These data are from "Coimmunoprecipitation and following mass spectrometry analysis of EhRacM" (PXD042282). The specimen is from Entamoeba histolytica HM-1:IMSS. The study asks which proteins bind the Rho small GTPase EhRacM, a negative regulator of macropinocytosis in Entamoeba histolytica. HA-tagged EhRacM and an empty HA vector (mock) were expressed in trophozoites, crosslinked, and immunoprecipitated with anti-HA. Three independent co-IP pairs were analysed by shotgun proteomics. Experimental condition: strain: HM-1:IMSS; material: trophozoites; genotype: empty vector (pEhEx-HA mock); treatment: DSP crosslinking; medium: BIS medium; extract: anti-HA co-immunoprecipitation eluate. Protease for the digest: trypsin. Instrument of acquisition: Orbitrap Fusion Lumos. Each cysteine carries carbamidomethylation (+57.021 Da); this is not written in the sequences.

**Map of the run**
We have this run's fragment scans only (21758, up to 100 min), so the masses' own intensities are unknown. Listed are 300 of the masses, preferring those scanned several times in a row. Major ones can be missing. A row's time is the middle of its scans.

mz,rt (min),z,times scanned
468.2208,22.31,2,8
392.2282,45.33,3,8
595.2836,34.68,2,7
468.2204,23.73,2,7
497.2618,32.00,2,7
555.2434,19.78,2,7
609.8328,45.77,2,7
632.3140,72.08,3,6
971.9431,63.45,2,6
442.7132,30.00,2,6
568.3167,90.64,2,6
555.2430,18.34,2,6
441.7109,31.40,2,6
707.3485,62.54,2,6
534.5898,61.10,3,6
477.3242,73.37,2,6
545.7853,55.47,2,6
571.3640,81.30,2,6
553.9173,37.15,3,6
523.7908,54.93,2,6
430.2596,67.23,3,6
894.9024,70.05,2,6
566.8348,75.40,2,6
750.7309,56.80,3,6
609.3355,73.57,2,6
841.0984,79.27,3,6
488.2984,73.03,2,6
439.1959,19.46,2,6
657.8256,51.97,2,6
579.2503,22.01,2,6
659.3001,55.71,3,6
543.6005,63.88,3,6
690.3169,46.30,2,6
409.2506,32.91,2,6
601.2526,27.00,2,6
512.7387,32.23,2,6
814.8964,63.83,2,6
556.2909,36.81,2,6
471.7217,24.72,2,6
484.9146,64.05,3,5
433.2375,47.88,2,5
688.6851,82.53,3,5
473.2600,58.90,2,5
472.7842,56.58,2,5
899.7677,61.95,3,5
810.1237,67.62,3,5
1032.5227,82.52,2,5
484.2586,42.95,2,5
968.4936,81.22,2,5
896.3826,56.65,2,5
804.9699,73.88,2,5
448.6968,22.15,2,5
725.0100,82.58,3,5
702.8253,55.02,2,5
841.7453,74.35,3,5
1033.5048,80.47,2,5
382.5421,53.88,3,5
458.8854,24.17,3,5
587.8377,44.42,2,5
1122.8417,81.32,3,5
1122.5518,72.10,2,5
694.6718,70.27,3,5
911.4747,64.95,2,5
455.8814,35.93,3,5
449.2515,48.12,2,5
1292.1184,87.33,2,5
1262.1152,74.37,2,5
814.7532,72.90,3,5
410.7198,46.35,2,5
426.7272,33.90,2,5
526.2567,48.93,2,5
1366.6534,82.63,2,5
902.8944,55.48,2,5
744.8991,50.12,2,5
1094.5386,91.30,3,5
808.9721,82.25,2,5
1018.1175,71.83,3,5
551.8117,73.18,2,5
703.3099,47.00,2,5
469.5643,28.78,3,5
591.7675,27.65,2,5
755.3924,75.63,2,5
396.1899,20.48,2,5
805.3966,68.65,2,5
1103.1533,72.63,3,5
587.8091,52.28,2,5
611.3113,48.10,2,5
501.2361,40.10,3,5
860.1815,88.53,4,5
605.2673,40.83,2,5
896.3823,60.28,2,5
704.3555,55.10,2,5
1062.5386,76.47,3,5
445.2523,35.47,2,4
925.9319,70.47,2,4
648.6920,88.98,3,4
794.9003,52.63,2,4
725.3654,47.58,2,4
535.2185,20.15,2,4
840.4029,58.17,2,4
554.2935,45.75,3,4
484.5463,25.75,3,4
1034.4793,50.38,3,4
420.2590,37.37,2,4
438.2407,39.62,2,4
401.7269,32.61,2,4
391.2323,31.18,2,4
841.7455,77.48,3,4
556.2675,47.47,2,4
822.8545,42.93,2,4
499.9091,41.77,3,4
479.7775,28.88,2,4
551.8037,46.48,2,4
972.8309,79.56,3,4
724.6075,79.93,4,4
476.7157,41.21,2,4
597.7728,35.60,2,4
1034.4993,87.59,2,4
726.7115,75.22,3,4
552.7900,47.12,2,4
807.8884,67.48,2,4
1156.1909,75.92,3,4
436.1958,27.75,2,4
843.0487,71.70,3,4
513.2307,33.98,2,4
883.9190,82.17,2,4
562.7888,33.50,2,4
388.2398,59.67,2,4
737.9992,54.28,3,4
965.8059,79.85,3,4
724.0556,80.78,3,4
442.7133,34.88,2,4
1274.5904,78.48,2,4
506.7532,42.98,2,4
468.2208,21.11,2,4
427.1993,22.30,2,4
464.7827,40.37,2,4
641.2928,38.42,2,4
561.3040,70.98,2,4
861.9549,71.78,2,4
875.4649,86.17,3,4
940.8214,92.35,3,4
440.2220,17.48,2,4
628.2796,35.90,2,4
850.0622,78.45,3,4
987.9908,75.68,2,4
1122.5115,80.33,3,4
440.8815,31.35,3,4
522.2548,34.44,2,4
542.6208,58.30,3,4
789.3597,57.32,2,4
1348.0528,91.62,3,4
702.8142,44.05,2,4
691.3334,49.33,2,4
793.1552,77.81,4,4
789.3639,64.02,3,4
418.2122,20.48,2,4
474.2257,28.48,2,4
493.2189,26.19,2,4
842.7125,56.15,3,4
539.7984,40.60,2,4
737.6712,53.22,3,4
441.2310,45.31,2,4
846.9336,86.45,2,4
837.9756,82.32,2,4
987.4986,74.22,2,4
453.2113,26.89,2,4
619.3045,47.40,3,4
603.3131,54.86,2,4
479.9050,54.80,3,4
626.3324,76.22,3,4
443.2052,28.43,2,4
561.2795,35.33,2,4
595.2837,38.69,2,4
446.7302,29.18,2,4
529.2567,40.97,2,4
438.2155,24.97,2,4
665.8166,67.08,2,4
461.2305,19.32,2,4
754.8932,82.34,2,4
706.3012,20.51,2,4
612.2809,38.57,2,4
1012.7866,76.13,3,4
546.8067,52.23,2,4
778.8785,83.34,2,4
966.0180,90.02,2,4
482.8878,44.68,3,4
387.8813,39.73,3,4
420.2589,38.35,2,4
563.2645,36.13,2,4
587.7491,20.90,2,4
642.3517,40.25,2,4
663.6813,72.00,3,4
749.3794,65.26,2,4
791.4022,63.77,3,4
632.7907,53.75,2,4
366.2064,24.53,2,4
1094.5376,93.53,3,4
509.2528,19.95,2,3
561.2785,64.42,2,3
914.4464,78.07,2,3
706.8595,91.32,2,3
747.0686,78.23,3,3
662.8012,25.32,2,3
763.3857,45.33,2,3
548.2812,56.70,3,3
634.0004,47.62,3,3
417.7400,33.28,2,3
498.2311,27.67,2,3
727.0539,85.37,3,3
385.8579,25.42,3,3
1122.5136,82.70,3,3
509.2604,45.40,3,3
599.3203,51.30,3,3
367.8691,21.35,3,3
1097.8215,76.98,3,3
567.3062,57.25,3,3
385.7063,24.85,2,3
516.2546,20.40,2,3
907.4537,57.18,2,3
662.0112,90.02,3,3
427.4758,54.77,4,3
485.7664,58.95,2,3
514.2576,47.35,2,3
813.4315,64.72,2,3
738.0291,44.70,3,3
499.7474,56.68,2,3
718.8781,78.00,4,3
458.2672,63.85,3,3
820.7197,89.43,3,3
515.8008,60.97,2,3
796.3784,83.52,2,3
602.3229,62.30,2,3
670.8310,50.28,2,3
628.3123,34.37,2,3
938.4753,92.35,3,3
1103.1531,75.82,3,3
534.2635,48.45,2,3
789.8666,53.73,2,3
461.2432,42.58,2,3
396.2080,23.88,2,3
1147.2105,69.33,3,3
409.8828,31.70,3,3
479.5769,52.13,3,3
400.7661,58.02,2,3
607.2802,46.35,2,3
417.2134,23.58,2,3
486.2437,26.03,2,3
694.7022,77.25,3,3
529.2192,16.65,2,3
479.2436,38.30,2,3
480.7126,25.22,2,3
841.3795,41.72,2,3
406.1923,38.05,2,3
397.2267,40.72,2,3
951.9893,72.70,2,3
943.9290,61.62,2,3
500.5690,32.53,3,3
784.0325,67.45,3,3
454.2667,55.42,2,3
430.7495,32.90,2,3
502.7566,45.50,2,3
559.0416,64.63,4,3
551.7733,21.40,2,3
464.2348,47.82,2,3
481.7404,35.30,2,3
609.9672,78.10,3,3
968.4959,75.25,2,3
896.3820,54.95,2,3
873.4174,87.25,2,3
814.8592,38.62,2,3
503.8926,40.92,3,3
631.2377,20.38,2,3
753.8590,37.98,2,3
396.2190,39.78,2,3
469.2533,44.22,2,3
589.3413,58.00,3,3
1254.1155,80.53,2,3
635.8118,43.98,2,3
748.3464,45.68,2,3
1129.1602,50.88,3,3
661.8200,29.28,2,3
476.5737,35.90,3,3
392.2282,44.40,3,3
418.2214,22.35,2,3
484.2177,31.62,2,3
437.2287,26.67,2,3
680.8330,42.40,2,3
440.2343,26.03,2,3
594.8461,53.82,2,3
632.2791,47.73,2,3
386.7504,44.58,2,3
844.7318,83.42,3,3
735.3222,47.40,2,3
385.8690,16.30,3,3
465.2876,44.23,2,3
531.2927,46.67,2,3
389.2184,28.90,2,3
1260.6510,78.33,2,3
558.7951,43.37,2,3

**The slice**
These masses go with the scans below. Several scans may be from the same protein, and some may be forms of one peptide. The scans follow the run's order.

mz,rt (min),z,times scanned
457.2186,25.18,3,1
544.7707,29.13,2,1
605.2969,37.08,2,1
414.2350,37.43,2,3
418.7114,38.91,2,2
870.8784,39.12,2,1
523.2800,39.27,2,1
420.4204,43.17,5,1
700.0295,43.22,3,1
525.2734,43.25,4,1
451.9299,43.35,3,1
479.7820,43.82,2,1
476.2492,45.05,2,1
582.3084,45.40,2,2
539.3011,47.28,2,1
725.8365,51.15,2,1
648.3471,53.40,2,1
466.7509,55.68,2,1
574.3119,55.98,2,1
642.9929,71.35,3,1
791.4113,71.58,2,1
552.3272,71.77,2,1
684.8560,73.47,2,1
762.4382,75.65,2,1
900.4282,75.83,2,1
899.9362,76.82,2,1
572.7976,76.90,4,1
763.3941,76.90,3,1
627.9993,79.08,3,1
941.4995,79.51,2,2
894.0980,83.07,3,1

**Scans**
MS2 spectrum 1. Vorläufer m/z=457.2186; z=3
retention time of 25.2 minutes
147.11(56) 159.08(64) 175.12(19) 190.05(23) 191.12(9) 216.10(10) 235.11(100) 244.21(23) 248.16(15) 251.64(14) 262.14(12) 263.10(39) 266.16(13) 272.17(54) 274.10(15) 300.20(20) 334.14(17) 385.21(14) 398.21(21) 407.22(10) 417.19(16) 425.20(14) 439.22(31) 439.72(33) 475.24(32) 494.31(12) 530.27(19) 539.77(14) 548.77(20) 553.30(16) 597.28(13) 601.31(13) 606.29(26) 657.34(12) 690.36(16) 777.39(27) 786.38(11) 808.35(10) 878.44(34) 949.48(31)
Likeliest peptide: SADFATSHKYDK
P(correct): 0.99
Interpreted peaks:
y1: 147.11
b2: 159.08
int(DF-CO): 235.11
y2: 262.14
int(DF): 263.10
int(HK): 266.16
b3: 274.10
int(ADF): 334.14
y3: 425.20
y7^2+: 439.72
y8^2+: 475.24
y9-H2O^2+: 539.77
y9^2+: 548.77
y4: 553.30
y10-H2O^2+: 597.28
y10^2+: 606.29
y5: 690.36
y6: 777.39
y7: 878.44
y8: 949.48

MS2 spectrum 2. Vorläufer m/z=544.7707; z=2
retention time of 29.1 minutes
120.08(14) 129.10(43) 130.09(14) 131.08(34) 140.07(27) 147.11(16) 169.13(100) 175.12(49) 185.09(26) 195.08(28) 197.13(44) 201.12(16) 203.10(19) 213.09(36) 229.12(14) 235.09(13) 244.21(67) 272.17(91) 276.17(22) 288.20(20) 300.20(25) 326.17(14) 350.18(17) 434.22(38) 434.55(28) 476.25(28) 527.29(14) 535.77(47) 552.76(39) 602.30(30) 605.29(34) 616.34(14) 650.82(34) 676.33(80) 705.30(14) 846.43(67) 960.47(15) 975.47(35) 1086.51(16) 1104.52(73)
Likeliest peptide: QNGLAEAETR
P(correct): 0.99
Interpreted peaks:
y1: 175.12
y2: 276.17
y4: 476.25
precursor-H2O^2+: 535.77
y5: 605.29
y6: 676.33
y8: 846.43
y9: 960.47

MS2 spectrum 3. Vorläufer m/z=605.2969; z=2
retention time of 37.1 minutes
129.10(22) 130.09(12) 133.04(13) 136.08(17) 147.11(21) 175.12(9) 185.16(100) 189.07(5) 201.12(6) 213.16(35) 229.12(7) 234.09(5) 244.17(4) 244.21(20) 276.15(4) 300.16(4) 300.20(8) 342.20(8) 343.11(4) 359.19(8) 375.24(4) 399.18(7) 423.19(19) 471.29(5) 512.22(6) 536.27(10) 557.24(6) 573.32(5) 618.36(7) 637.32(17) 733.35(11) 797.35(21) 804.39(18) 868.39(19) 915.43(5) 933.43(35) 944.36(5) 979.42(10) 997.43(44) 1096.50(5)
Likeliest peptide: LVEACTIM(ox)EK
P(correct): 0.99
Interpreted peaks:
y1-H2O: 129.10
y1-NH3: 130.09
C(cam) immonium: 133.04
y1: 147.11
a2: 185.16
int(VE-CO): 201.12
b2: 213.16
int(VE): 229.12
y2: 276.15
int(VEA): 300.16
b3: 342.20
y3-CH4SO: 359.19
y6^2+: 399.18
y3: 423.19
y4: 536.27
y5-CH4SO: 573.32
y5: 637.32
y6-CH4SO: 733.35
y6: 797.35
y7-CH4SO: 804.39
y7: 868.39
y8-CH4SO: 933.43
y8-H2O: 979.42
y8: 997.43
y9: 1096.50

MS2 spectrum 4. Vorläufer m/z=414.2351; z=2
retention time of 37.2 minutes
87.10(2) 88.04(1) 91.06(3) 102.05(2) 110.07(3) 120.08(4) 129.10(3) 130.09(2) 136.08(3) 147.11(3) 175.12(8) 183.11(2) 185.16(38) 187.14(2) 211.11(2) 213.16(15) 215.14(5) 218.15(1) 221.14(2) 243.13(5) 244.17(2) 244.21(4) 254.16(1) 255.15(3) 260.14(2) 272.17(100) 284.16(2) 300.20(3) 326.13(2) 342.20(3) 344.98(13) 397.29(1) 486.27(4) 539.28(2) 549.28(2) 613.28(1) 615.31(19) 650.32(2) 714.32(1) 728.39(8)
Likeliest peptide: VLEVDPR
P(correct): 0.99
Interpreted peaks:
D immonium: 88.04
E immonium: 102.05
y1: 175.12
a2: 185.16
b2: 213.16
int(LE-CO): 215.14
int(LE): 243.13
y2-H2O: 254.16
y2-NH3: 255.15
y2: 272.17
b3: 342.20
y4: 486.27
y5: 615.31
y6: 728.39

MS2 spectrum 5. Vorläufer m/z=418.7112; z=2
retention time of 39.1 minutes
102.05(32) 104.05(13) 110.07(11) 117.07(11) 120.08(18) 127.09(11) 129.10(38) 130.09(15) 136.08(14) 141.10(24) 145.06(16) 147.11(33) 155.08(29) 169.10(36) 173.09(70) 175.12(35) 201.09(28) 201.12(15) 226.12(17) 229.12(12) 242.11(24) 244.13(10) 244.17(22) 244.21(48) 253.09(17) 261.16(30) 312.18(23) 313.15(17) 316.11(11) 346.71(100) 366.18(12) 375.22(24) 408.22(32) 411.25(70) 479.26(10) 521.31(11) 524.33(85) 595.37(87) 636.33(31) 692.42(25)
Likeliest peptide: AEDIFNK
P(correct): 0.99
Interpreted peaks:
E immonium: 102.05
F immonium: 120.08
y1-H2O: 129.10
y1-NH3: 130.09
y1: 147.11
a2: 173.09
b2: 201.09
y2-NH3: 244.13
y2: 261.16
b3: 316.11
y3: 408.22
y4: 521.31
y5: 636.33

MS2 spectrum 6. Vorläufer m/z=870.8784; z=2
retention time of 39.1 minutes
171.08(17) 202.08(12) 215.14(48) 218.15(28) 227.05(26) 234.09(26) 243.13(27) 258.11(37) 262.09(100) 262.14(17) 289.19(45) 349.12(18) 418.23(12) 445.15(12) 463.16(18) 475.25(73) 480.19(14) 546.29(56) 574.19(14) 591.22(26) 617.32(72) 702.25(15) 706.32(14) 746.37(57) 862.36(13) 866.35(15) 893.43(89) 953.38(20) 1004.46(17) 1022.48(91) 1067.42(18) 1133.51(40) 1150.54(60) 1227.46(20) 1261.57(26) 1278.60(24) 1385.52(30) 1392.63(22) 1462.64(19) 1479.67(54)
Likeliest peptide: TCSNQQEFEAAGEAAK
P(correct): 0.99
Interpreted peaks:
int(SN): 202.08
y2: 218.15
a2: 234.09
int(QE): 258.11
b2: 262.09
y3: 289.19
b3: 349.12
y4: 418.23
b4-H2O: 445.15
b4: 463.16
y5: 475.25
y6: 546.29
b5-NH3: 574.19
b5: 591.22
y7: 617.32
b6-NH3: 702.25
y8: 746.37
y9: 893.43
y10-H2O: 1004.46
y10: 1022.48
y11-NH3: 1133.51
y11: 1150.54
y12-NH3: 1261.57
y12: 1278.60
y13: 1392.63
y14-NH3: 1462.64
y14: 1479.67

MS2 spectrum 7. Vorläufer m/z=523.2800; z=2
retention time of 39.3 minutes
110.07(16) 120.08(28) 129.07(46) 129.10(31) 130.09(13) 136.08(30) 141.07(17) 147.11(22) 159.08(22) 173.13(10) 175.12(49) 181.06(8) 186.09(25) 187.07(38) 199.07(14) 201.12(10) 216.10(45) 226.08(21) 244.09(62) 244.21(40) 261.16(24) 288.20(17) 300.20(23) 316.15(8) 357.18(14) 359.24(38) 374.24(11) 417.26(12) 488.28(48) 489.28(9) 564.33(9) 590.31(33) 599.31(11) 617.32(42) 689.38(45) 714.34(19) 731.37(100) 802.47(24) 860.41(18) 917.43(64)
Likeliest peptide: NEIVTDINK
P(correct): 0.99
Interpreted peaks:
y1-H2O: 129.10
y1-NH3: 130.09
y1: 147.11
a2: 216.10
b2-H2O: 226.08
b2: 244.09
y2: 261.16
int(VTD): 316.15
b3: 357.18
y3: 374.24
y5: 590.31
y6: 689.38
y7: 802.47

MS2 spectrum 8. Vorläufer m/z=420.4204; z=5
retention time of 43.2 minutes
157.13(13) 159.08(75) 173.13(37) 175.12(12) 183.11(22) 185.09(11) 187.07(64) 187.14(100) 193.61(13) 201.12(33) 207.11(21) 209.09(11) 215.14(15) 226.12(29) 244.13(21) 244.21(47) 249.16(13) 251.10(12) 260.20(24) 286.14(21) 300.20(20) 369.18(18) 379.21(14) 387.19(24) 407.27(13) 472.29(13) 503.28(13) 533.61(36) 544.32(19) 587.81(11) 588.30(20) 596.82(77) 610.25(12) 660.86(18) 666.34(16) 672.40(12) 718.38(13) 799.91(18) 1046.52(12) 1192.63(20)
Likeliest peptide: GEVTIYDKPSVNNHHFIK
P(correct): 0.99
Interpreted peaks:
a2: 159.08
int(VT-CO): 173.13
int(VT-H2O): 183.11
int(PS): 185.09
b2: 187.07
int(TI-CO): 187.14
int(VT): 201.12
int(TI): 215.14
int(DK): 244.13
y2: 260.20
b3: 286.14
b4-H2O: 369.18
b4: 387.19
y3: 407.27
y13^3+: 533.61
y4: 544.32
y10-H2O^2+: 587.81
y10-NH3^2+: 588.30
y10^2+: 596.82
y11^2+: 660.86
y12^2+: 718.38
y13^2+: 799.91
y10: 1192.63

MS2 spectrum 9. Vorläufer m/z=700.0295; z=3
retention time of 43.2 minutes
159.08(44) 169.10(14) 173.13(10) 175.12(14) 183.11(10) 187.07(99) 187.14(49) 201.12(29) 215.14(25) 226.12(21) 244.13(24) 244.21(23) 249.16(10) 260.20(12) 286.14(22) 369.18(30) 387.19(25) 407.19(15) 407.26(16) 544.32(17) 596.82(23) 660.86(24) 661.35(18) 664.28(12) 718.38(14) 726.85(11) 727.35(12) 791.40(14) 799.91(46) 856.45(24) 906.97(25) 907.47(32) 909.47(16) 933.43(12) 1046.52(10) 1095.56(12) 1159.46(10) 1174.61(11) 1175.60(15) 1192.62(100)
Same neutral mass as scan 8, in a different charge state and at about the same time. The peaks in common include that scan's y2, y3, y4, y10, y10^2+, y11^2+, y12^2+ and y13^2+.
Likeliest peptide: GEVTIYDKPSVNNHHFIK
P(correct): 0.99
Interpreted peaks:
a2: 159.08
int(VT-CO): 173.13
int(VT-H2O): 183.11
b2: 187.07
int(TI-CO): 187.14
int(VT): 201.12
int(TI): 215.14
int(DK): 244.13
y2: 260.20
b3: 286.14
b4-H2O: 369.18
b4: 387.19
int(YDK): 407.19
y3: 407.26
y4: 544.32
y10^2+: 596.82
y11^2+: 660.86
y12^2+: 718.38
y13-NH3^2+: 791.40
y13^2+: 799.91
y14^2+: 856.45
y15^2+: 906.97
y15^2+ 13C: 907.47
y7: 909.47
y9: 1095.56
y10-H2O: 1174.61
y10-NH3: 1175.60
y10: 1192.62

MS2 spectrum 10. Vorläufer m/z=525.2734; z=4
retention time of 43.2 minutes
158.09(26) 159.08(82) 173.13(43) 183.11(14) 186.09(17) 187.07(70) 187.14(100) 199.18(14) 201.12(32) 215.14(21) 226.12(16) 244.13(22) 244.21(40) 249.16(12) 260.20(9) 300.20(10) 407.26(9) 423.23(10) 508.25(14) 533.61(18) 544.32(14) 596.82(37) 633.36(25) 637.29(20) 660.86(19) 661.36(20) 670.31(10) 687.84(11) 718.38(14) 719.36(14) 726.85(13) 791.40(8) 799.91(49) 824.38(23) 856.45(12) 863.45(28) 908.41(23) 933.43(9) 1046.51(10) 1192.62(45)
Same neutral mass as scan 8, in a different charge state and at about the same time. Recurring here: scan 8's y3, y4, y10, y10^2+, y11^2+, y12^2+, y13^2+ and y13^3+.
Likeliest peptide: GEVTIYDKPSVNNHHFIK
P(correct): 0.99
Interpreted peaks:
a2: 159.08
b2: 187.07
y2: 260.20
y3: 407.26
y13^3+: 533.61
y4: 544.32
y10^2+: 596.82
y11^2+: 660.86
y11^2+ 13C: 661.36
y12^2+: 718.38
y13-NH3^2+: 791.40
y13^2+: 799.91
y14^2+: 856.45
y10: 1192.62

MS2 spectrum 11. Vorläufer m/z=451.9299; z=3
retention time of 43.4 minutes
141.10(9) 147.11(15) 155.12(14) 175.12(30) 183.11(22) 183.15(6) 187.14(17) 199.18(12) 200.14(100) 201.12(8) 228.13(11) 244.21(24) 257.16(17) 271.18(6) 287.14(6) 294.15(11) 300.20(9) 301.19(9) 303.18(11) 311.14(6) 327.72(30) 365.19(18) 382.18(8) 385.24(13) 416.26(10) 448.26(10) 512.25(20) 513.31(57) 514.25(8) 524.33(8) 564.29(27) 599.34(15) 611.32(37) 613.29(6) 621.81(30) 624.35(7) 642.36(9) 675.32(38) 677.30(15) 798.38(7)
Likeliest peptide: IKEEVIEPIQR
P(correct): 0.99
Interpreted peaks:
y1: 175.12
y4^2+: 257.16
y2: 303.18
y3: 416.26
y4: 513.31
b5: 599.34
y5-H2O: 624.35
y5: 642.36

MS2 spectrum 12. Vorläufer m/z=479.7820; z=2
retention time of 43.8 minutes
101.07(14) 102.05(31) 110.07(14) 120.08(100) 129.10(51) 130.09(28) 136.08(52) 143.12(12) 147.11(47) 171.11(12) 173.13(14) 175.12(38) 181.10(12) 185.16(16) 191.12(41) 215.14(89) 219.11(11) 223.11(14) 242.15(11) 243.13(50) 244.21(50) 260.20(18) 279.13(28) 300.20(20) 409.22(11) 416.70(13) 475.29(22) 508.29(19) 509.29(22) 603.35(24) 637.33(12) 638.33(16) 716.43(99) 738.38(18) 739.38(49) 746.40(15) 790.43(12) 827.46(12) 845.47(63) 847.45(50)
Likeliest peptide: IELQNTIK
P(correct): 0.99
Interpreted peaks:
Q immonium: 101.07
E immonium: 102.05
y1-H2O: 129.10
y1-NH3: 130.09
y1: 147.11
a2: 215.14
b2: 243.13
y2: 260.20
y4: 475.29
y5: 603.35
y6: 716.43
y7-H2O: 827.46
y7: 845.47
Another precursor seems to contribute: AFTEVAYR, charge 2, m/z 478.75; its peaks: y1 175.12, b2 219.11, y3 409.22, y4 508.29, y5 637.33, y6 738.38

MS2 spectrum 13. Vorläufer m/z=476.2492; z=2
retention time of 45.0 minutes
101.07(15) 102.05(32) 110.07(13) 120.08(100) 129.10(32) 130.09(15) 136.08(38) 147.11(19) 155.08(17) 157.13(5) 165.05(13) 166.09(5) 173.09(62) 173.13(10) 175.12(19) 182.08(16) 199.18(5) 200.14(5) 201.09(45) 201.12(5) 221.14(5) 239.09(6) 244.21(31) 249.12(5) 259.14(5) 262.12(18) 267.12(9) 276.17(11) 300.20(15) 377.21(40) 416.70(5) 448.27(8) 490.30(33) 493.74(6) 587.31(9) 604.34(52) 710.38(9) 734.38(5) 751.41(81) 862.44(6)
Likeliest peptide: AEFNITTR
P(correct): 0.99
Interpreted peaks:
E immonium: 102.05
F immonium: 120.08
a2: 173.09
y1: 175.12
b2: 201.09
y2-NH3: 259.14
int(FN): 262.12
y2: 276.17
y3: 377.21
y4: 490.30
y5-NH3: 587.31
y5: 604.34
y6-NH3: 734.38
y6: 751.41
y7-H2O: 862.44

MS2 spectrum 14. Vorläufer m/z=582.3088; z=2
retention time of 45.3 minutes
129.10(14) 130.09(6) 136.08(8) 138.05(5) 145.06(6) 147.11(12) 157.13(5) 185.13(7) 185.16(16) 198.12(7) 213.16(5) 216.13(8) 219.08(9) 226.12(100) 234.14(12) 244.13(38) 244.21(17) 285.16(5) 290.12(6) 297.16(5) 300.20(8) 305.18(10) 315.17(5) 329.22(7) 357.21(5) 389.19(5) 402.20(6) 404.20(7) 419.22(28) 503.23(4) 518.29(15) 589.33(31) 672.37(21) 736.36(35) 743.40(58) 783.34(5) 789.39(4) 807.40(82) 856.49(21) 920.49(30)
Likeliest peptide: GSVIAM(ox)AVNASK
P(correct): 0.99
Interpreted peaks:
y1-H2O: 129.10
y1-NH3: 130.09
b2: 145.06
y1: 147.11
int(IA-CO): 157.13
int(IA): 185.13
int(VI-CO): 185.16
int(VI): 213.16
a3: 216.13
int(AM(ox)): 219.08
b3-H2O: 226.12
y2: 234.14
b3: 244.13
int(AVN): 285.16
int(AM(ox)A): 290.12
y3: 305.18
a4: 329.22
b4: 357.21
int(AM(ox)AV): 389.19
y4-NH3: 402.20
y8^2+: 404.20
y4: 419.22
y5: 518.29
y6: 589.33
y7-CH4SO: 672.37
y7: 736.36
y8-CH4SO: 743.40
y8-H2O: 789.39
y8: 807.40
y9-CH4SO: 856.49
y9: 920.49

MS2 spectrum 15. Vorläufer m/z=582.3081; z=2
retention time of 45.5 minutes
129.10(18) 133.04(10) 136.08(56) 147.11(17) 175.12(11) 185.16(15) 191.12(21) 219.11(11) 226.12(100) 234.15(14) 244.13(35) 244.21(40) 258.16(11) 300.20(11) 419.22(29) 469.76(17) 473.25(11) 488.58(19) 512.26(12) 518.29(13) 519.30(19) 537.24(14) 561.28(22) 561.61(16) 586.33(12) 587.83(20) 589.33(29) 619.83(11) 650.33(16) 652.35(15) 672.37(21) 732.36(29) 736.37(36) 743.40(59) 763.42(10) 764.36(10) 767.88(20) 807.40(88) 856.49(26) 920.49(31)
Same precursor as scan 14 and at about the same time. Recurring here: that scan's y1, y2, y4, y5, y6, y7, y8 and y9.
Likeliest peptide: GSVIAM(ox)AVNASK
P(correct): 0.99
Interpreted peaks:
y1-H2O: 129.10
y1: 147.11
b3-H2O: 226.12
y2: 234.15
b3: 244.13
y4: 419.22
y5: 518.29
y6: 589.33
y7-CH4SO: 672.37
y7: 736.37
y8-CH4SO: 743.40
y8: 807.40
y9-CH4SO: 856.49
y9: 920.49

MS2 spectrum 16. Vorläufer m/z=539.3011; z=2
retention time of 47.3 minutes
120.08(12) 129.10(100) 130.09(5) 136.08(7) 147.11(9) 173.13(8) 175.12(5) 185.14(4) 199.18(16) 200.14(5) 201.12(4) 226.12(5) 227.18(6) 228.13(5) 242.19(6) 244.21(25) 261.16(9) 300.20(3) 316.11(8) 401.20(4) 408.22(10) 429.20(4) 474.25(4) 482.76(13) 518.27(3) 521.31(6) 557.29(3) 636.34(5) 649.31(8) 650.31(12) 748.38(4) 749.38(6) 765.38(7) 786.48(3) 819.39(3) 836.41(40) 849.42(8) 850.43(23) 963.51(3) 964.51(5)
Compared with scan 5, the neutral mass is about 241.18 Da heavier. The peaks in common include scan 5's y1, y2, y3, y4 and y5. Shifted by that mass: scan 5's b3 to 557.29 (b5 here).
Likeliest peptide: LKAEDIFNK
P(correct): 0.99
Interpreted peaks:
F immonium: 120.08
y1-H2O: 129.10
y1-NH3: 130.09
y1: 147.11
b2: 242.19
y2: 261.16
int(AED): 316.11
y3: 408.22
int(AEDI): 429.20
y8-NH3^2+: 474.25
y8^2+: 482.76
y4: 521.31
b5: 557.29
y5: 636.34
y6: 765.38
y7-NH3: 819.39
y7: 836.41
y8: 964.51

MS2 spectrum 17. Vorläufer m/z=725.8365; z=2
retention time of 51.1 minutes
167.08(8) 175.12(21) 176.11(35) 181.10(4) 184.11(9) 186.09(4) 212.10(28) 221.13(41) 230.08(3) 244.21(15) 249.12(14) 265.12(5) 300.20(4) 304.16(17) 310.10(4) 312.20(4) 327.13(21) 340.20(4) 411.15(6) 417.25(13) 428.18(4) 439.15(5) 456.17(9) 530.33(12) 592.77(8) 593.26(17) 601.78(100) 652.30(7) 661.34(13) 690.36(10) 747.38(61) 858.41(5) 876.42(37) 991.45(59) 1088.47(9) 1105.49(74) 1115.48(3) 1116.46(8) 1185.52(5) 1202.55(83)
Likeliest peptide: FTPNDEGCLIER
P(correct): 0.99
Interpreted peaks:
y1: 175.12
int(PN-CO): 184.11
int(PN): 212.10
a2: 221.13
int(ND): 230.08
b2: 249.12
y2: 304.16
int(PND): 327.13
y3: 417.25
int(TPND): 428.18
int(PNDE): 456.17
y4: 530.33
y10-H2O^2+: 592.77
y10-NH3^2+: 593.26
y10^2+: 601.78
y11^2+: 652.30
y5: 690.36
y6: 747.38
y7-H2O: 858.41
y7: 876.42
y8: 991.45
y9-NH3: 1088.47
y9: 1105.49
y10-NH3: 1185.52
y10: 1202.55

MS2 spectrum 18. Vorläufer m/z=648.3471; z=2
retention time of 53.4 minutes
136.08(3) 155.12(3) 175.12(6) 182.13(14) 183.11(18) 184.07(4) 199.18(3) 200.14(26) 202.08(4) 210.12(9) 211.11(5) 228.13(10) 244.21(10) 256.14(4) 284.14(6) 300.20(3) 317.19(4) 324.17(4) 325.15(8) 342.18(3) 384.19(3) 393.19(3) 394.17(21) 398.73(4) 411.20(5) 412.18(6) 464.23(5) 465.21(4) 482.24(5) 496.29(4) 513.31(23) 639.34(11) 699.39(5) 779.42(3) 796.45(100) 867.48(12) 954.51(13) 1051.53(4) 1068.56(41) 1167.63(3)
Likeliest peptide: QVNSAPWPVAAR
P(correct): 0.99
Interpreted peaks:
y1: 175.12
int(NS-H2O): 184.07
a2: 200.14
int(NS): 202.08
b2-H2O: 210.12
b2-NH3: 211.11
b2: 228.13
int(PW-CO): 256.14
int(PW): 284.14
y3: 317.19
b3-H2O: 324.17
b3-NH3: 325.15
b3: 342.18
y7^2+: 398.73
b4-H2O: 411.20
b4-NH3: 412.18
b5-H2O: 482.24
y5-NH3: 496.29
y5: 513.31
precursor-H2O^2+: 639.34
y6: 699.39
y7-NH3: 779.42
y7: 796.45
y8: 867.48
y9: 954.51
y10-NH3: 1051.53
y10: 1068.56
y11: 1167.63

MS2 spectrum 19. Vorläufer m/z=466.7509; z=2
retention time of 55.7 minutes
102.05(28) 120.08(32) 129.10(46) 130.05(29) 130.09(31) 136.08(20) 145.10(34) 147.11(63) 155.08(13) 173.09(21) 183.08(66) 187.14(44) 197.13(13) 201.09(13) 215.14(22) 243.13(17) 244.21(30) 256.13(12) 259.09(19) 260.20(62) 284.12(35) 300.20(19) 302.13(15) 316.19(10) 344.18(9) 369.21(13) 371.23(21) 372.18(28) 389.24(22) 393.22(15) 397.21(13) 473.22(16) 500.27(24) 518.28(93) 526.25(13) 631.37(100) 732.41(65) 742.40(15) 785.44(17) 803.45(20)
Likeliest peptide: (ac)-SATIEELK
P(correct): 0.99
Interpreted peaks:
a1: 102.05
y1-H2O: 129.10
b1: 130.05
y1-NH3: 130.09
y1: 147.11
a2: 173.09
b2-H2O: 183.08
int(TI-CO): 187.14
int(TI-H2O): 197.13
b2: 201.09
int(TI): 215.14
int(IE): 243.13
int(EE): 259.09
y2: 260.20
b3-H2O: 284.12
b3: 302.13
y5^2+: 316.19
int(TIE): 344.18
y3-H2O: 371.23
int(IEE): 372.18
y3: 389.24
y7-H2O^2+: 393.22
b4-H2O: 397.21
int(TIEE): 473.22
y4-H2O: 500.27
y4: 518.28
b5-H2O: 526.25
y5: 631.37
y6: 732.41
y7-H2O: 785.44
y7: 803.45

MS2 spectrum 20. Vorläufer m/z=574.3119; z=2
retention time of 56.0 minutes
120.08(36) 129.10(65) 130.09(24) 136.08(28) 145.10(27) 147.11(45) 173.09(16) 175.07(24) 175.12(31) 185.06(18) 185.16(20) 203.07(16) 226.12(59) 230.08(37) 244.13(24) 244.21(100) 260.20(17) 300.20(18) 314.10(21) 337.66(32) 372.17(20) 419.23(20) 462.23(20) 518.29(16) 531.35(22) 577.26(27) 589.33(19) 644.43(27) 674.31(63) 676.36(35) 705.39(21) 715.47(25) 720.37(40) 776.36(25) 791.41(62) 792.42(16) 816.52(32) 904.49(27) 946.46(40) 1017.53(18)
Relative to scan 15, this peptide measures about 15.99 Da lighter. Recurring here: scan 15's b3, y1, y4, y5 and y6. Shifted by that mass: that scan's y7 to 720.37, y8 to 791.41, y9 to 904.49.
Likeliest peptide: GSVIAMAVNASK
P(correct): 0.99
Interpreted peaks:
y1-H2O: 129.10
y1-NH3: 130.09
y1: 147.11
b3-H2O: 226.12
b3: 244.13
y4: 419.23
y5: 518.29
y6: 589.33
y7: 720.37
y8: 791.41
y9: 904.49

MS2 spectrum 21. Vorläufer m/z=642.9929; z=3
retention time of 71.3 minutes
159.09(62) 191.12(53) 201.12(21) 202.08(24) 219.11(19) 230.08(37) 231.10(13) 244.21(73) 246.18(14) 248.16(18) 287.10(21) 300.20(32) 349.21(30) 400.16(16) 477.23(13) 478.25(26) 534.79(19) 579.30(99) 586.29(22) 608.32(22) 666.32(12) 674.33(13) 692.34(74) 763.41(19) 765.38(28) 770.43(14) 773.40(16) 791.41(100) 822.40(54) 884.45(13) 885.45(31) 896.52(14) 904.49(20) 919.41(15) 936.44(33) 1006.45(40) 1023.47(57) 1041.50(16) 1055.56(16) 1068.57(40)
Likeliest peptide: KWFTEVLSNGWTETTK
P(correct): 0.99
Interpreted peaks:
W immonium: 159.09
int(LS): 201.12
int(SN): 202.08
int(TE): 231.10
y2: 248.16
y3: 349.21
int(FTEV): 477.23
y4: 478.25
y5: 579.30
b11-NH3^2+: 666.32
b5-H2O: 674.33
b5: 692.34
a6: 763.41
y6: 765.38
b6-H2O: 773.40
b6: 791.41
y7: 822.40
b7: 904.49
y8-NH3: 919.41
y8: 936.44
y9-NH3: 1006.45
y9: 1023.47

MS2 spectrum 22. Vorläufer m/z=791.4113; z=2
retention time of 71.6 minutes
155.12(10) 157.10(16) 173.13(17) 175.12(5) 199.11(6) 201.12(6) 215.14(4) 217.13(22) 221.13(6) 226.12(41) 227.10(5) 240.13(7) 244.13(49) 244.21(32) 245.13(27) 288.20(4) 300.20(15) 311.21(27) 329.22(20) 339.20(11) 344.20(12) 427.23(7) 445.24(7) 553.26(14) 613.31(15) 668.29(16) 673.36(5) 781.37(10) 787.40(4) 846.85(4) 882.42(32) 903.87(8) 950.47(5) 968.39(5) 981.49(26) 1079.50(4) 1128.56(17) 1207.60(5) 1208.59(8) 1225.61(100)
Likeliest peptide: VGSIPFVTIDNYEK
P(correct): 0.99
Interpreted peaks:
b2: 157.10
int(SI-CO): 173.13
int(SI): 201.12
int(TI): 215.14
int(PF-CO): 217.13
b3-H2O: 226.12
b3: 244.13
int(PF): 245.13
b4-H2O: 339.20
int(PFV): 344.20
int(SIPF): 445.24
y4: 553.26
y10^2+: 613.31
y5: 668.29
int(PFVTID): 673.36
y6: 781.37
y7: 882.42
y8: 981.49
y9: 1128.56
y10-H2O: 1207.60
y10-NH3: 1208.59
y10: 1225.61

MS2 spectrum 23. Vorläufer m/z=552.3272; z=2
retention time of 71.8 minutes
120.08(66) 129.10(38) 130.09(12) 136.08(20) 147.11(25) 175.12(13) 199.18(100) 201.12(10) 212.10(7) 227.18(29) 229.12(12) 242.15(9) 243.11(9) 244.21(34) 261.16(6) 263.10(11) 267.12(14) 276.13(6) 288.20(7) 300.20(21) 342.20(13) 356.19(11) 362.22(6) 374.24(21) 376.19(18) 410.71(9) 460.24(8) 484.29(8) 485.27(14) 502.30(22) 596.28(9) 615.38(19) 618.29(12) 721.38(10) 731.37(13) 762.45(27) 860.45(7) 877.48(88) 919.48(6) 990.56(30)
Likeliest peptide: ILDFIQNIK
P(correct): 0.99
Interpreted peaks:
F immonium: 120.08
y1-H2O: 129.10
y1-NH3: 130.09
y1: 147.11
a2: 199.18
int(LD-CO): 201.12
b2: 227.18
int(LD): 229.12
int(IQ): 242.15
int(QN): 243.11
int(DF): 263.10
b3: 342.20
int(IQN): 356.19
y3: 374.24
int(LDF): 376.19
y4-H2O: 484.29
y4-NH3: 485.27
y4: 502.30
y5: 615.38
y6: 762.45
y7-NH3: 860.45
y7: 877.48
y8: 990.56

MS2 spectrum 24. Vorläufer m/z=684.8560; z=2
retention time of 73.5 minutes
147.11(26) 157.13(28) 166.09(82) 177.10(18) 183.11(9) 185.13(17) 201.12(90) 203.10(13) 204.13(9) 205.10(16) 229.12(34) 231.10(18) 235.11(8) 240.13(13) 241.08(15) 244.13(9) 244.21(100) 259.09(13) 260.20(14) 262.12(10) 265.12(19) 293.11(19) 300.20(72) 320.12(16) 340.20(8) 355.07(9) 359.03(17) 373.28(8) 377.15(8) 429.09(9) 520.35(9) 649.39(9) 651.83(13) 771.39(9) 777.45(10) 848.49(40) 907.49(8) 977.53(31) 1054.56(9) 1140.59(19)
Likeliest peptide: DLYEAQEFILK
P(correct): 0.99
Interpreted peaks:
y1: 147.11
a2: 201.12
b2: 229.12
y2: 260.20
y3: 373.28
y4: 520.35
y5: 649.39
y6: 777.45
y7: 848.49
y8: 977.53
y9: 1140.59

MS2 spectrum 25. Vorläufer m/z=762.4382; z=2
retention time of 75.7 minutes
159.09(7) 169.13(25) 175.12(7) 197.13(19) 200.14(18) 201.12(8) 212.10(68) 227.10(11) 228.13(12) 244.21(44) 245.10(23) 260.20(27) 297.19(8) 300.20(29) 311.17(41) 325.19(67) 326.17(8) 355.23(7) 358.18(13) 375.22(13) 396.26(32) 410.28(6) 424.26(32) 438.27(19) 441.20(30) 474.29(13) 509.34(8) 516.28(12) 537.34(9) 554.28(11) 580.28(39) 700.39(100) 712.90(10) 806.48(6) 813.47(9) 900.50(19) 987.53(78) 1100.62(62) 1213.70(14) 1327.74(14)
Likeliest peptide: VPNIISSIPEVDLK
P(correct): 0.99
Interpreted peaks:
a2: 169.13
b2: 197.13
int(NI-CO): 200.14
int(IS): 201.12
int(PN): 212.10
int(PE): 227.10
int(NI): 228.13
y2: 260.20
b3: 311.17
int(PNI): 325.19
int(PEV): 326.17
y3: 375.22
a4: 396.26
b4: 424.26
int(PNII): 438.27
int(PEVD): 441.20
y4: 474.29
a5: 509.34
b5: 537.34
int(PEVDL): 554.28
y6: 700.39
y13^2+: 712.90
b8-H2O: 806.48
y7: 813.47
y8: 900.50
y9: 987.53
y10: 1100.62
y11: 1213.70
y12: 1327.74

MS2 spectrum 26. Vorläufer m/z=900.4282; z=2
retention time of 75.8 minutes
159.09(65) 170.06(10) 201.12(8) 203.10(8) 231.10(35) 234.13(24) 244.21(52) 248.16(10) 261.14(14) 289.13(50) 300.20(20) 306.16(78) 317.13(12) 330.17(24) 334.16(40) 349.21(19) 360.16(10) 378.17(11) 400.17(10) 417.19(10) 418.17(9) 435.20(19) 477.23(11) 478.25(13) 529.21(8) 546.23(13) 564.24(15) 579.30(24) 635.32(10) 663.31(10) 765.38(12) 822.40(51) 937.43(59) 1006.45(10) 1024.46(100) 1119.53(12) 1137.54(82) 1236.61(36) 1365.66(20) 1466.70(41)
Relative to scan 21, the neutral mass is about 127.12 Da lighter. The peaks in common include that scan's y2, y3, y4, y5, y6 and y7.
Likeliest peptide: WFTEVLSN(deam)GWTETTK
P(correct): 0.99
Interpreted peaks:
W immonium: 159.09
int(LS): 201.12
int(TT): 203.10
int(TE): 231.10
y2: 248.16
a2: 306.16
int(TEV): 330.17
b2: 334.16
y3: 349.21
int(FTE-H2O): 360.16
int(FTE): 378.17
b3-H2O: 417.19
b3: 435.20
int(FTEV): 477.23
y4: 478.25
b4-H2O: 546.23
b4: 564.24
y5: 579.30
a5: 635.32
b5: 663.31
y6: 765.38
y7: 822.40
y8: 937.43
y9-H2O: 1006.45
y9: 1024.46
y10-H2O: 1119.53
y10: 1137.54
y11: 1236.61
y12: 1365.66
y13: 1466.70

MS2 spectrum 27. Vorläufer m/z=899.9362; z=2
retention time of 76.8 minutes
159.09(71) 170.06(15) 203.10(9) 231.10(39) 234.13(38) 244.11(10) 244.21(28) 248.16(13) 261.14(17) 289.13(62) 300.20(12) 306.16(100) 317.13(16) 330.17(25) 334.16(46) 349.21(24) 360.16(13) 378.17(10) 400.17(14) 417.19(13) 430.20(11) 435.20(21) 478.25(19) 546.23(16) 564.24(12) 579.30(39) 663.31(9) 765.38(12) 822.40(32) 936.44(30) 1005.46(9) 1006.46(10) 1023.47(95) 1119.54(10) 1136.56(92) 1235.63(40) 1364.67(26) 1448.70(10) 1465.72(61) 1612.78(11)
Against scan 26, the neutral mass is about 0.98 Da lighter. Shared peaks include that scan's b4, b5, y2, y3, y4, y5, y6 and y7. Moved by the same mass: scan 26's y8 to 936.44, y9 to 1023.47, y10 to 1136.56, y11 to 1235.63, y12 to 1364.67.
Likeliest peptide: WFTEVLSNGWTETTK
P(correct): 0.99
Interpreted peaks:
W immonium: 159.09
int(TT): 203.10
int(TE): 231.10
y2: 248.16
a2: 306.16
int(TEV): 330.17
b2: 334.16
y3: 349.21
int(FTE-H2O): 360.16
int(FTE): 378.17
b3-H2O: 417.19
b3: 435.20
y4: 478.25
b4-H2O: 546.23
b4: 564.24
y5: 579.30
b5: 663.31
y6: 765.38
y7: 822.40
y8: 936.44
y9-H2O: 1005.46
y9-NH3: 1006.46
y9: 1023.47
y10: 1136.56
y11: 1235.63
y12: 1364.67
y13-NH3: 1448.70
y13: 1465.72
y14: 1612.78

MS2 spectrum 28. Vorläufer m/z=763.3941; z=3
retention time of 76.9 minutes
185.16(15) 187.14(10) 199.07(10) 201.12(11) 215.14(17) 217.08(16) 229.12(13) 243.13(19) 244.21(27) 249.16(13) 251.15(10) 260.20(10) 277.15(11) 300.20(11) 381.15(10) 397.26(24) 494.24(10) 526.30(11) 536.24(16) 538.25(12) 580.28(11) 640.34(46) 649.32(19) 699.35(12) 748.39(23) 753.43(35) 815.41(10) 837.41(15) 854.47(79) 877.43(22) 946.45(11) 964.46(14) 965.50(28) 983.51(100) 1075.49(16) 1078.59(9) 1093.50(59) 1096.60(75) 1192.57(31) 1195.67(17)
Likeliest peptide: YDKELVESEVLETINEHLK
P(correct): 0.99
Interpreted peaks:
int(TI-CO): 187.14
int(ES-H2O): 199.07
int(VE-CO): 201.12
int(TI): 215.14
int(ES): 217.08
int(VE): 229.12
int(EL): 243.13
int(HL): 251.15
y2: 260.20
int(NEH): 381.15
y3: 397.26
int(INEH): 494.24
y4: 526.30
b4: 536.24
b9-H2O^2+: 538.25
y5: 640.34
b5: 649.32
b6: 748.39
y6: 753.43
y7: 854.47
b7: 877.43
b16^2+: 946.45
b8: 964.46
y8-H2O: 965.50
y8: 983.51
b9-H2O: 1075.49
y9-H2O: 1078.59
b9: 1093.50
y9: 1096.60
b10: 1192.57
y10: 1195.67

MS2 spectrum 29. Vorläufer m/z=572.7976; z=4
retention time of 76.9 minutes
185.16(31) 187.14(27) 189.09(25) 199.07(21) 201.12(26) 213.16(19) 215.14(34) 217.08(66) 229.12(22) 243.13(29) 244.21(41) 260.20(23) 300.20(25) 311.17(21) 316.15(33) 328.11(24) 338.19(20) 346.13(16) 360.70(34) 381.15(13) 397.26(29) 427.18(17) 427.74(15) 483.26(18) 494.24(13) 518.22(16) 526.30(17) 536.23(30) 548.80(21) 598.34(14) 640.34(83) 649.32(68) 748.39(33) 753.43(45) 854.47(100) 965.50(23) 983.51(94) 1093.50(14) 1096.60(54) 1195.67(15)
The same neutral mass as scan 28, at another charge and at about the same time. Shared peaks include scan 28's y3, y4, y5, y6, y7, y8, y9 and y10.
Likeliest peptide: YDKELVESEVLETINEHLK
P(correct): 0.99
Interpreted peaks:
int(LV-CO): 185.16
int(TI-CO): 187.14
int(ES-CO): 189.09
int(ES-H2O): 199.07
int(VE-CO): 201.12
int(LV): 213.16
int(TI): 215.14
int(ES): 217.08
int(VE): 229.12
int(EL): 243.13
y2: 260.20
int(VES): 316.15
int(ESE-H2O): 328.11
int(ESE): 346.13
int(NEH): 381.15
y3: 397.26
y7^2+: 427.74
y8-H2O^2+: 483.26
int(INEH): 494.24
b4-H2O: 518.22
y4: 526.30
b4: 536.23
y9^2+: 548.80
y10^2+: 598.34
y5: 640.34
b5: 649.32
b6: 748.39
y6: 753.43
y7: 854.47
y8-H2O: 965.50
y8: 983.51
b9: 1093.50
y9: 1096.60
y10: 1195.67

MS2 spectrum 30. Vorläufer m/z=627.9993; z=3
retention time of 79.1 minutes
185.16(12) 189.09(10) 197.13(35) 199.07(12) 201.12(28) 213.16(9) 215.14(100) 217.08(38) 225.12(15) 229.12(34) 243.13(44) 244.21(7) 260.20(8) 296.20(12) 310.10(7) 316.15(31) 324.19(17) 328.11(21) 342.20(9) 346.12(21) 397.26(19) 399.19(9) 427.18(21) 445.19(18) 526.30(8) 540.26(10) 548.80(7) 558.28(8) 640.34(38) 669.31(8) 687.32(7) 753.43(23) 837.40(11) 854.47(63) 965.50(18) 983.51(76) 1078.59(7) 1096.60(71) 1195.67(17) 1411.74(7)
Relative to scan 28, this peptide measures about 406.18 Da lighter. Recurring here: scan 28's y3, y4, y5, y6, y7, y8, y9 and y10. Shifted by that mass: scan 28's b5 to 243.13 (b2 here), b6 to 342.20 (b3 here), b8 to 558.28 (b5 here), b9 to 687.32 (b6 here).
Likeliest peptide: ELVESEVLETINEHLK
P(correct): 0.99
Interpreted peaks:
int(LV-CO): 185.16
int(ES-CO): 189.09
int(ES-H2O): 199.07
int(VE-CO): 201.12
int(LV): 213.16
a2: 215.14
int(ES): 217.08
b2-H2O: 225.12
int(VE): 229.12
b2: 243.13
y2: 260.20
int(VES): 316.15
b3-H2O: 324.19
int(ESE-H2O): 328.11
b3: 342.20
int(ESE): 346.12
y3: 397.26
int(VESE): 445.19
y4: 526.30
b5-H2O: 540.26
y9^2+: 548.80
b5: 558.28
y5: 640.34
b6-H2O: 669.31
b6: 687.32
y6: 753.43
y7: 854.47
y8-H2O: 965.50
y8: 983.51
y9-H2O: 1078.59
y9: 1096.60
y10: 1195.67
y12: 1411.74

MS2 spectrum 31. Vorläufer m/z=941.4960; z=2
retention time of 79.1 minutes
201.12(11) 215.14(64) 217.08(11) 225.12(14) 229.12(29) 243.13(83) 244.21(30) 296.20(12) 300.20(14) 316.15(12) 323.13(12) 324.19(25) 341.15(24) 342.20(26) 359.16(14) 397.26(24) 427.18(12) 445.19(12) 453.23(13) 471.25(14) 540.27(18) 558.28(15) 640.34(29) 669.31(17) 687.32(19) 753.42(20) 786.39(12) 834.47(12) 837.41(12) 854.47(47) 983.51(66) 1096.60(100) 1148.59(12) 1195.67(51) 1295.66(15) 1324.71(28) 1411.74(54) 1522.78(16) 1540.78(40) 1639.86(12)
Same neutral mass as scan 30, at another charge and at about the same time. Shared peaks include scan 30's y3, y5, y6, y7, y8, y9, y10 and y12.
Likeliest peptide: ELVESEVLETINEHLK
P(correct): 0.99
Interpreted peaks:
int(VE-CO): 201.12
a2: 215.14
int(ES): 217.08
b2-H2O: 225.12
int(VE): 229.12
b2: 243.13
int(VES): 316.15
b3-H2O: 324.19
b3: 342.20
y3: 397.26
int(VESE): 445.19
b4-H2O: 453.23
b4: 471.25
b5-H2O: 540.27
b5: 558.28
y5: 640.34
b6-H2O: 669.31
b6: 687.32
y6: 753.42
b7: 786.39
y7: 854.47
y8: 983.51
y9: 1096.60
y10: 1195.67
y11: 1324.71
y12: 1411.74
y13-H2O: 1522.78
y13: 1540.78
y14: 1639.86
Another precursor seems to contribute: ETQVQFNEAGGIEALFK, charge 2, m/z 940.97; its peaks: b3 359.16, y8 834.47, y11 1148.59, y12 1295.66

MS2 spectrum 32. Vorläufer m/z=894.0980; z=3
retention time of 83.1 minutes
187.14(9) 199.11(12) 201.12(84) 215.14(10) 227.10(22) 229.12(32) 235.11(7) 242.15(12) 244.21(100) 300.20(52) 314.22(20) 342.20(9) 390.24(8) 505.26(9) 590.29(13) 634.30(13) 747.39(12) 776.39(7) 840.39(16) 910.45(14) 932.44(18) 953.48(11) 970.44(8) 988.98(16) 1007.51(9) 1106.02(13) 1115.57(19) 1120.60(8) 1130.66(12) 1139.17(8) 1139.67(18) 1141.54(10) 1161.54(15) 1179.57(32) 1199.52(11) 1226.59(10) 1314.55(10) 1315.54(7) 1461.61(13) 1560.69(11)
Likeliest peptide: DIIQTGIHEIVFDCEYIEDKDK
P(correct): 0.99
Interpreted peaks:
a2: 201.12
b2: 229.12
int(IQ): 242.15
b3: 342.20
y3: 390.24
y4: 505.26
y5: 634.30
y6: 747.39
y7: 910.45
y15^2+: 970.44
b9: 1007.51
y18^2+: 1106.02
b10: 1120.60
y19-NH3^2+: 1161.54
y9: 1199.52
y20^2+: 1226.59
y10: 1314.55
y11: 1461.61
y12: 1560.69

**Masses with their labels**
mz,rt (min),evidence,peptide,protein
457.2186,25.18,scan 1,SADFATSHKYDK,START domain-containing protein (C4M2S3)
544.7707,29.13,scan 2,QNGLAEAETR,BAR/SH3 domain containing protein (C4M9E1)
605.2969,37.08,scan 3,LVEACTIM(ox)EK,BAR/SH3 domain containing protein (C4M9E1)
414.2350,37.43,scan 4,VLEVDPR,START domain-containing protein (C4M2S3)
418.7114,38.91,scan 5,AEDIFNK,START domain-containing protein (C4M2S3)
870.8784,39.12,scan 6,TCSNQQEFEAAGEAAK,START domain-containing protein (C4M2S3)
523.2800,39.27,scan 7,NEIVTDINK,BAR/SH3 domain containing protein (C4M9E1)
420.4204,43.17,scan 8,GEVTIYDKPSVNNHHFIK,START domain-containing protein (C4M2S3)
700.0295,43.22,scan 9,GEVTIYDKPSVNNHHFIK,START domain-containing protein (C4M2S3)
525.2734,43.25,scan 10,GEVTIYDKPSVNNHHFIK,START domain-containing protein (C4M2S3)
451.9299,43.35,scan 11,IKEEVIEPIQR,BAR/SH3 domain containing protein (C4M9E1)
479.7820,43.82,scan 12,IELQNTIK,BAR/SH3 domain containing protein (C4M9E1)
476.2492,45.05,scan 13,AEFNITTR,tRNA-guanine(15) transglycosylase-like domain-containing protein (C4M2L1)
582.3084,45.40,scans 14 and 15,GSVIAM(ox)AVNASK,START domain-containing protein (C4M2S3)
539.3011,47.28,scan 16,LKAEDIFNK,START domain-containing protein (C4M2S3)
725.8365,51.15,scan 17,FTPNDEGCLIER,START domain-containing protein (C4M2S3)
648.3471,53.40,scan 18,QVNSAPWPVAAR,START domain-containing protein (C4M2S3)
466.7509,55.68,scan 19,(ac)-SATIEELK,START domain-containing protein (C4M2S3)
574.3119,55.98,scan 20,GSVIAMAVNASK,START domain-containing protein (C4M2S3)
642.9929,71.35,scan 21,KWFTEVLSNGWTETTK,START domain-containing protein (C4M2S3)
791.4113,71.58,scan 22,VGSIPFVTIDNYEK,tRNA-guanine(15) transglycosylase-like domain-containing protein (C4M2L1)
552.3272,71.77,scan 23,ILDFIQNIK,tRNA-guanine(15) transglycosylase-like domain-containing protein (C4M2L1)
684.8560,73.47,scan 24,DLYEAQEFILK,tRNA-guanine(15) transglycosylase-like domain-containing protein (C4M2L1)
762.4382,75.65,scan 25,VPNIISSIPEVDLK,BAR/SH3 domain containing protein (C4M9E1)
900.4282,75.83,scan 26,WFTEVLSN(deam)GWTETTK,START domain-containing protein (C4M2S3)
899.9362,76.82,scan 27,WFTEVLSNGWTETTK,START domain-containing protein (C4M2S3)
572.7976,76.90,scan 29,YDKELVESEVLETINEHLK,START domain-containing protein (C4M2S3)
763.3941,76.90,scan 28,YDKELVESEVLETINEHLK,START domain-containing protein (C4M2S3)
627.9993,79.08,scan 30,ELVESEVLETINEHLK,START domain-containing protein (C4M2S3)
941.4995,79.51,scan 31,ELVESEVLETINEHLK,START domain-containing protein (C4M2S3)
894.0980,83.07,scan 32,DIIQTGIHEIVFDCEYIEDKDK,tRNA-guanine(15) transglycosylase-like domain-containing protein (C4M2L1)

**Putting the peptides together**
- Scans 1, 4, 5, 6, 8, 9, 10, 14, 15, 16, 17, 18, 19, 20, 21, 26, 27, 28, 29, 30 and 31: 14 peptides of START domain-containing protein (EHI_161070, C4M2S3). These scans cover residues 2-59, 66-74, 77-104, 108-119 and 164-194 of its 211 residues.
- Scans 2, 3, 7, 11, 12 and 25: 6 peptides of BAR/SH3 domain containing protein (EHI_091530, C4M9E1). These scans cover residues 30-37, 98-118, 148-157, 170-178 and 212-225 of its 334 residues.
- Scans 13, 22, 23, 24 and 32: 5 peptides of tRNA-guanine(15) transglycosylase-like domain-containing protein (EHI_079900, C4M2L1). These scans cover residues 16-29, 43-53, 90-97 and 182-212 of its 380 residues.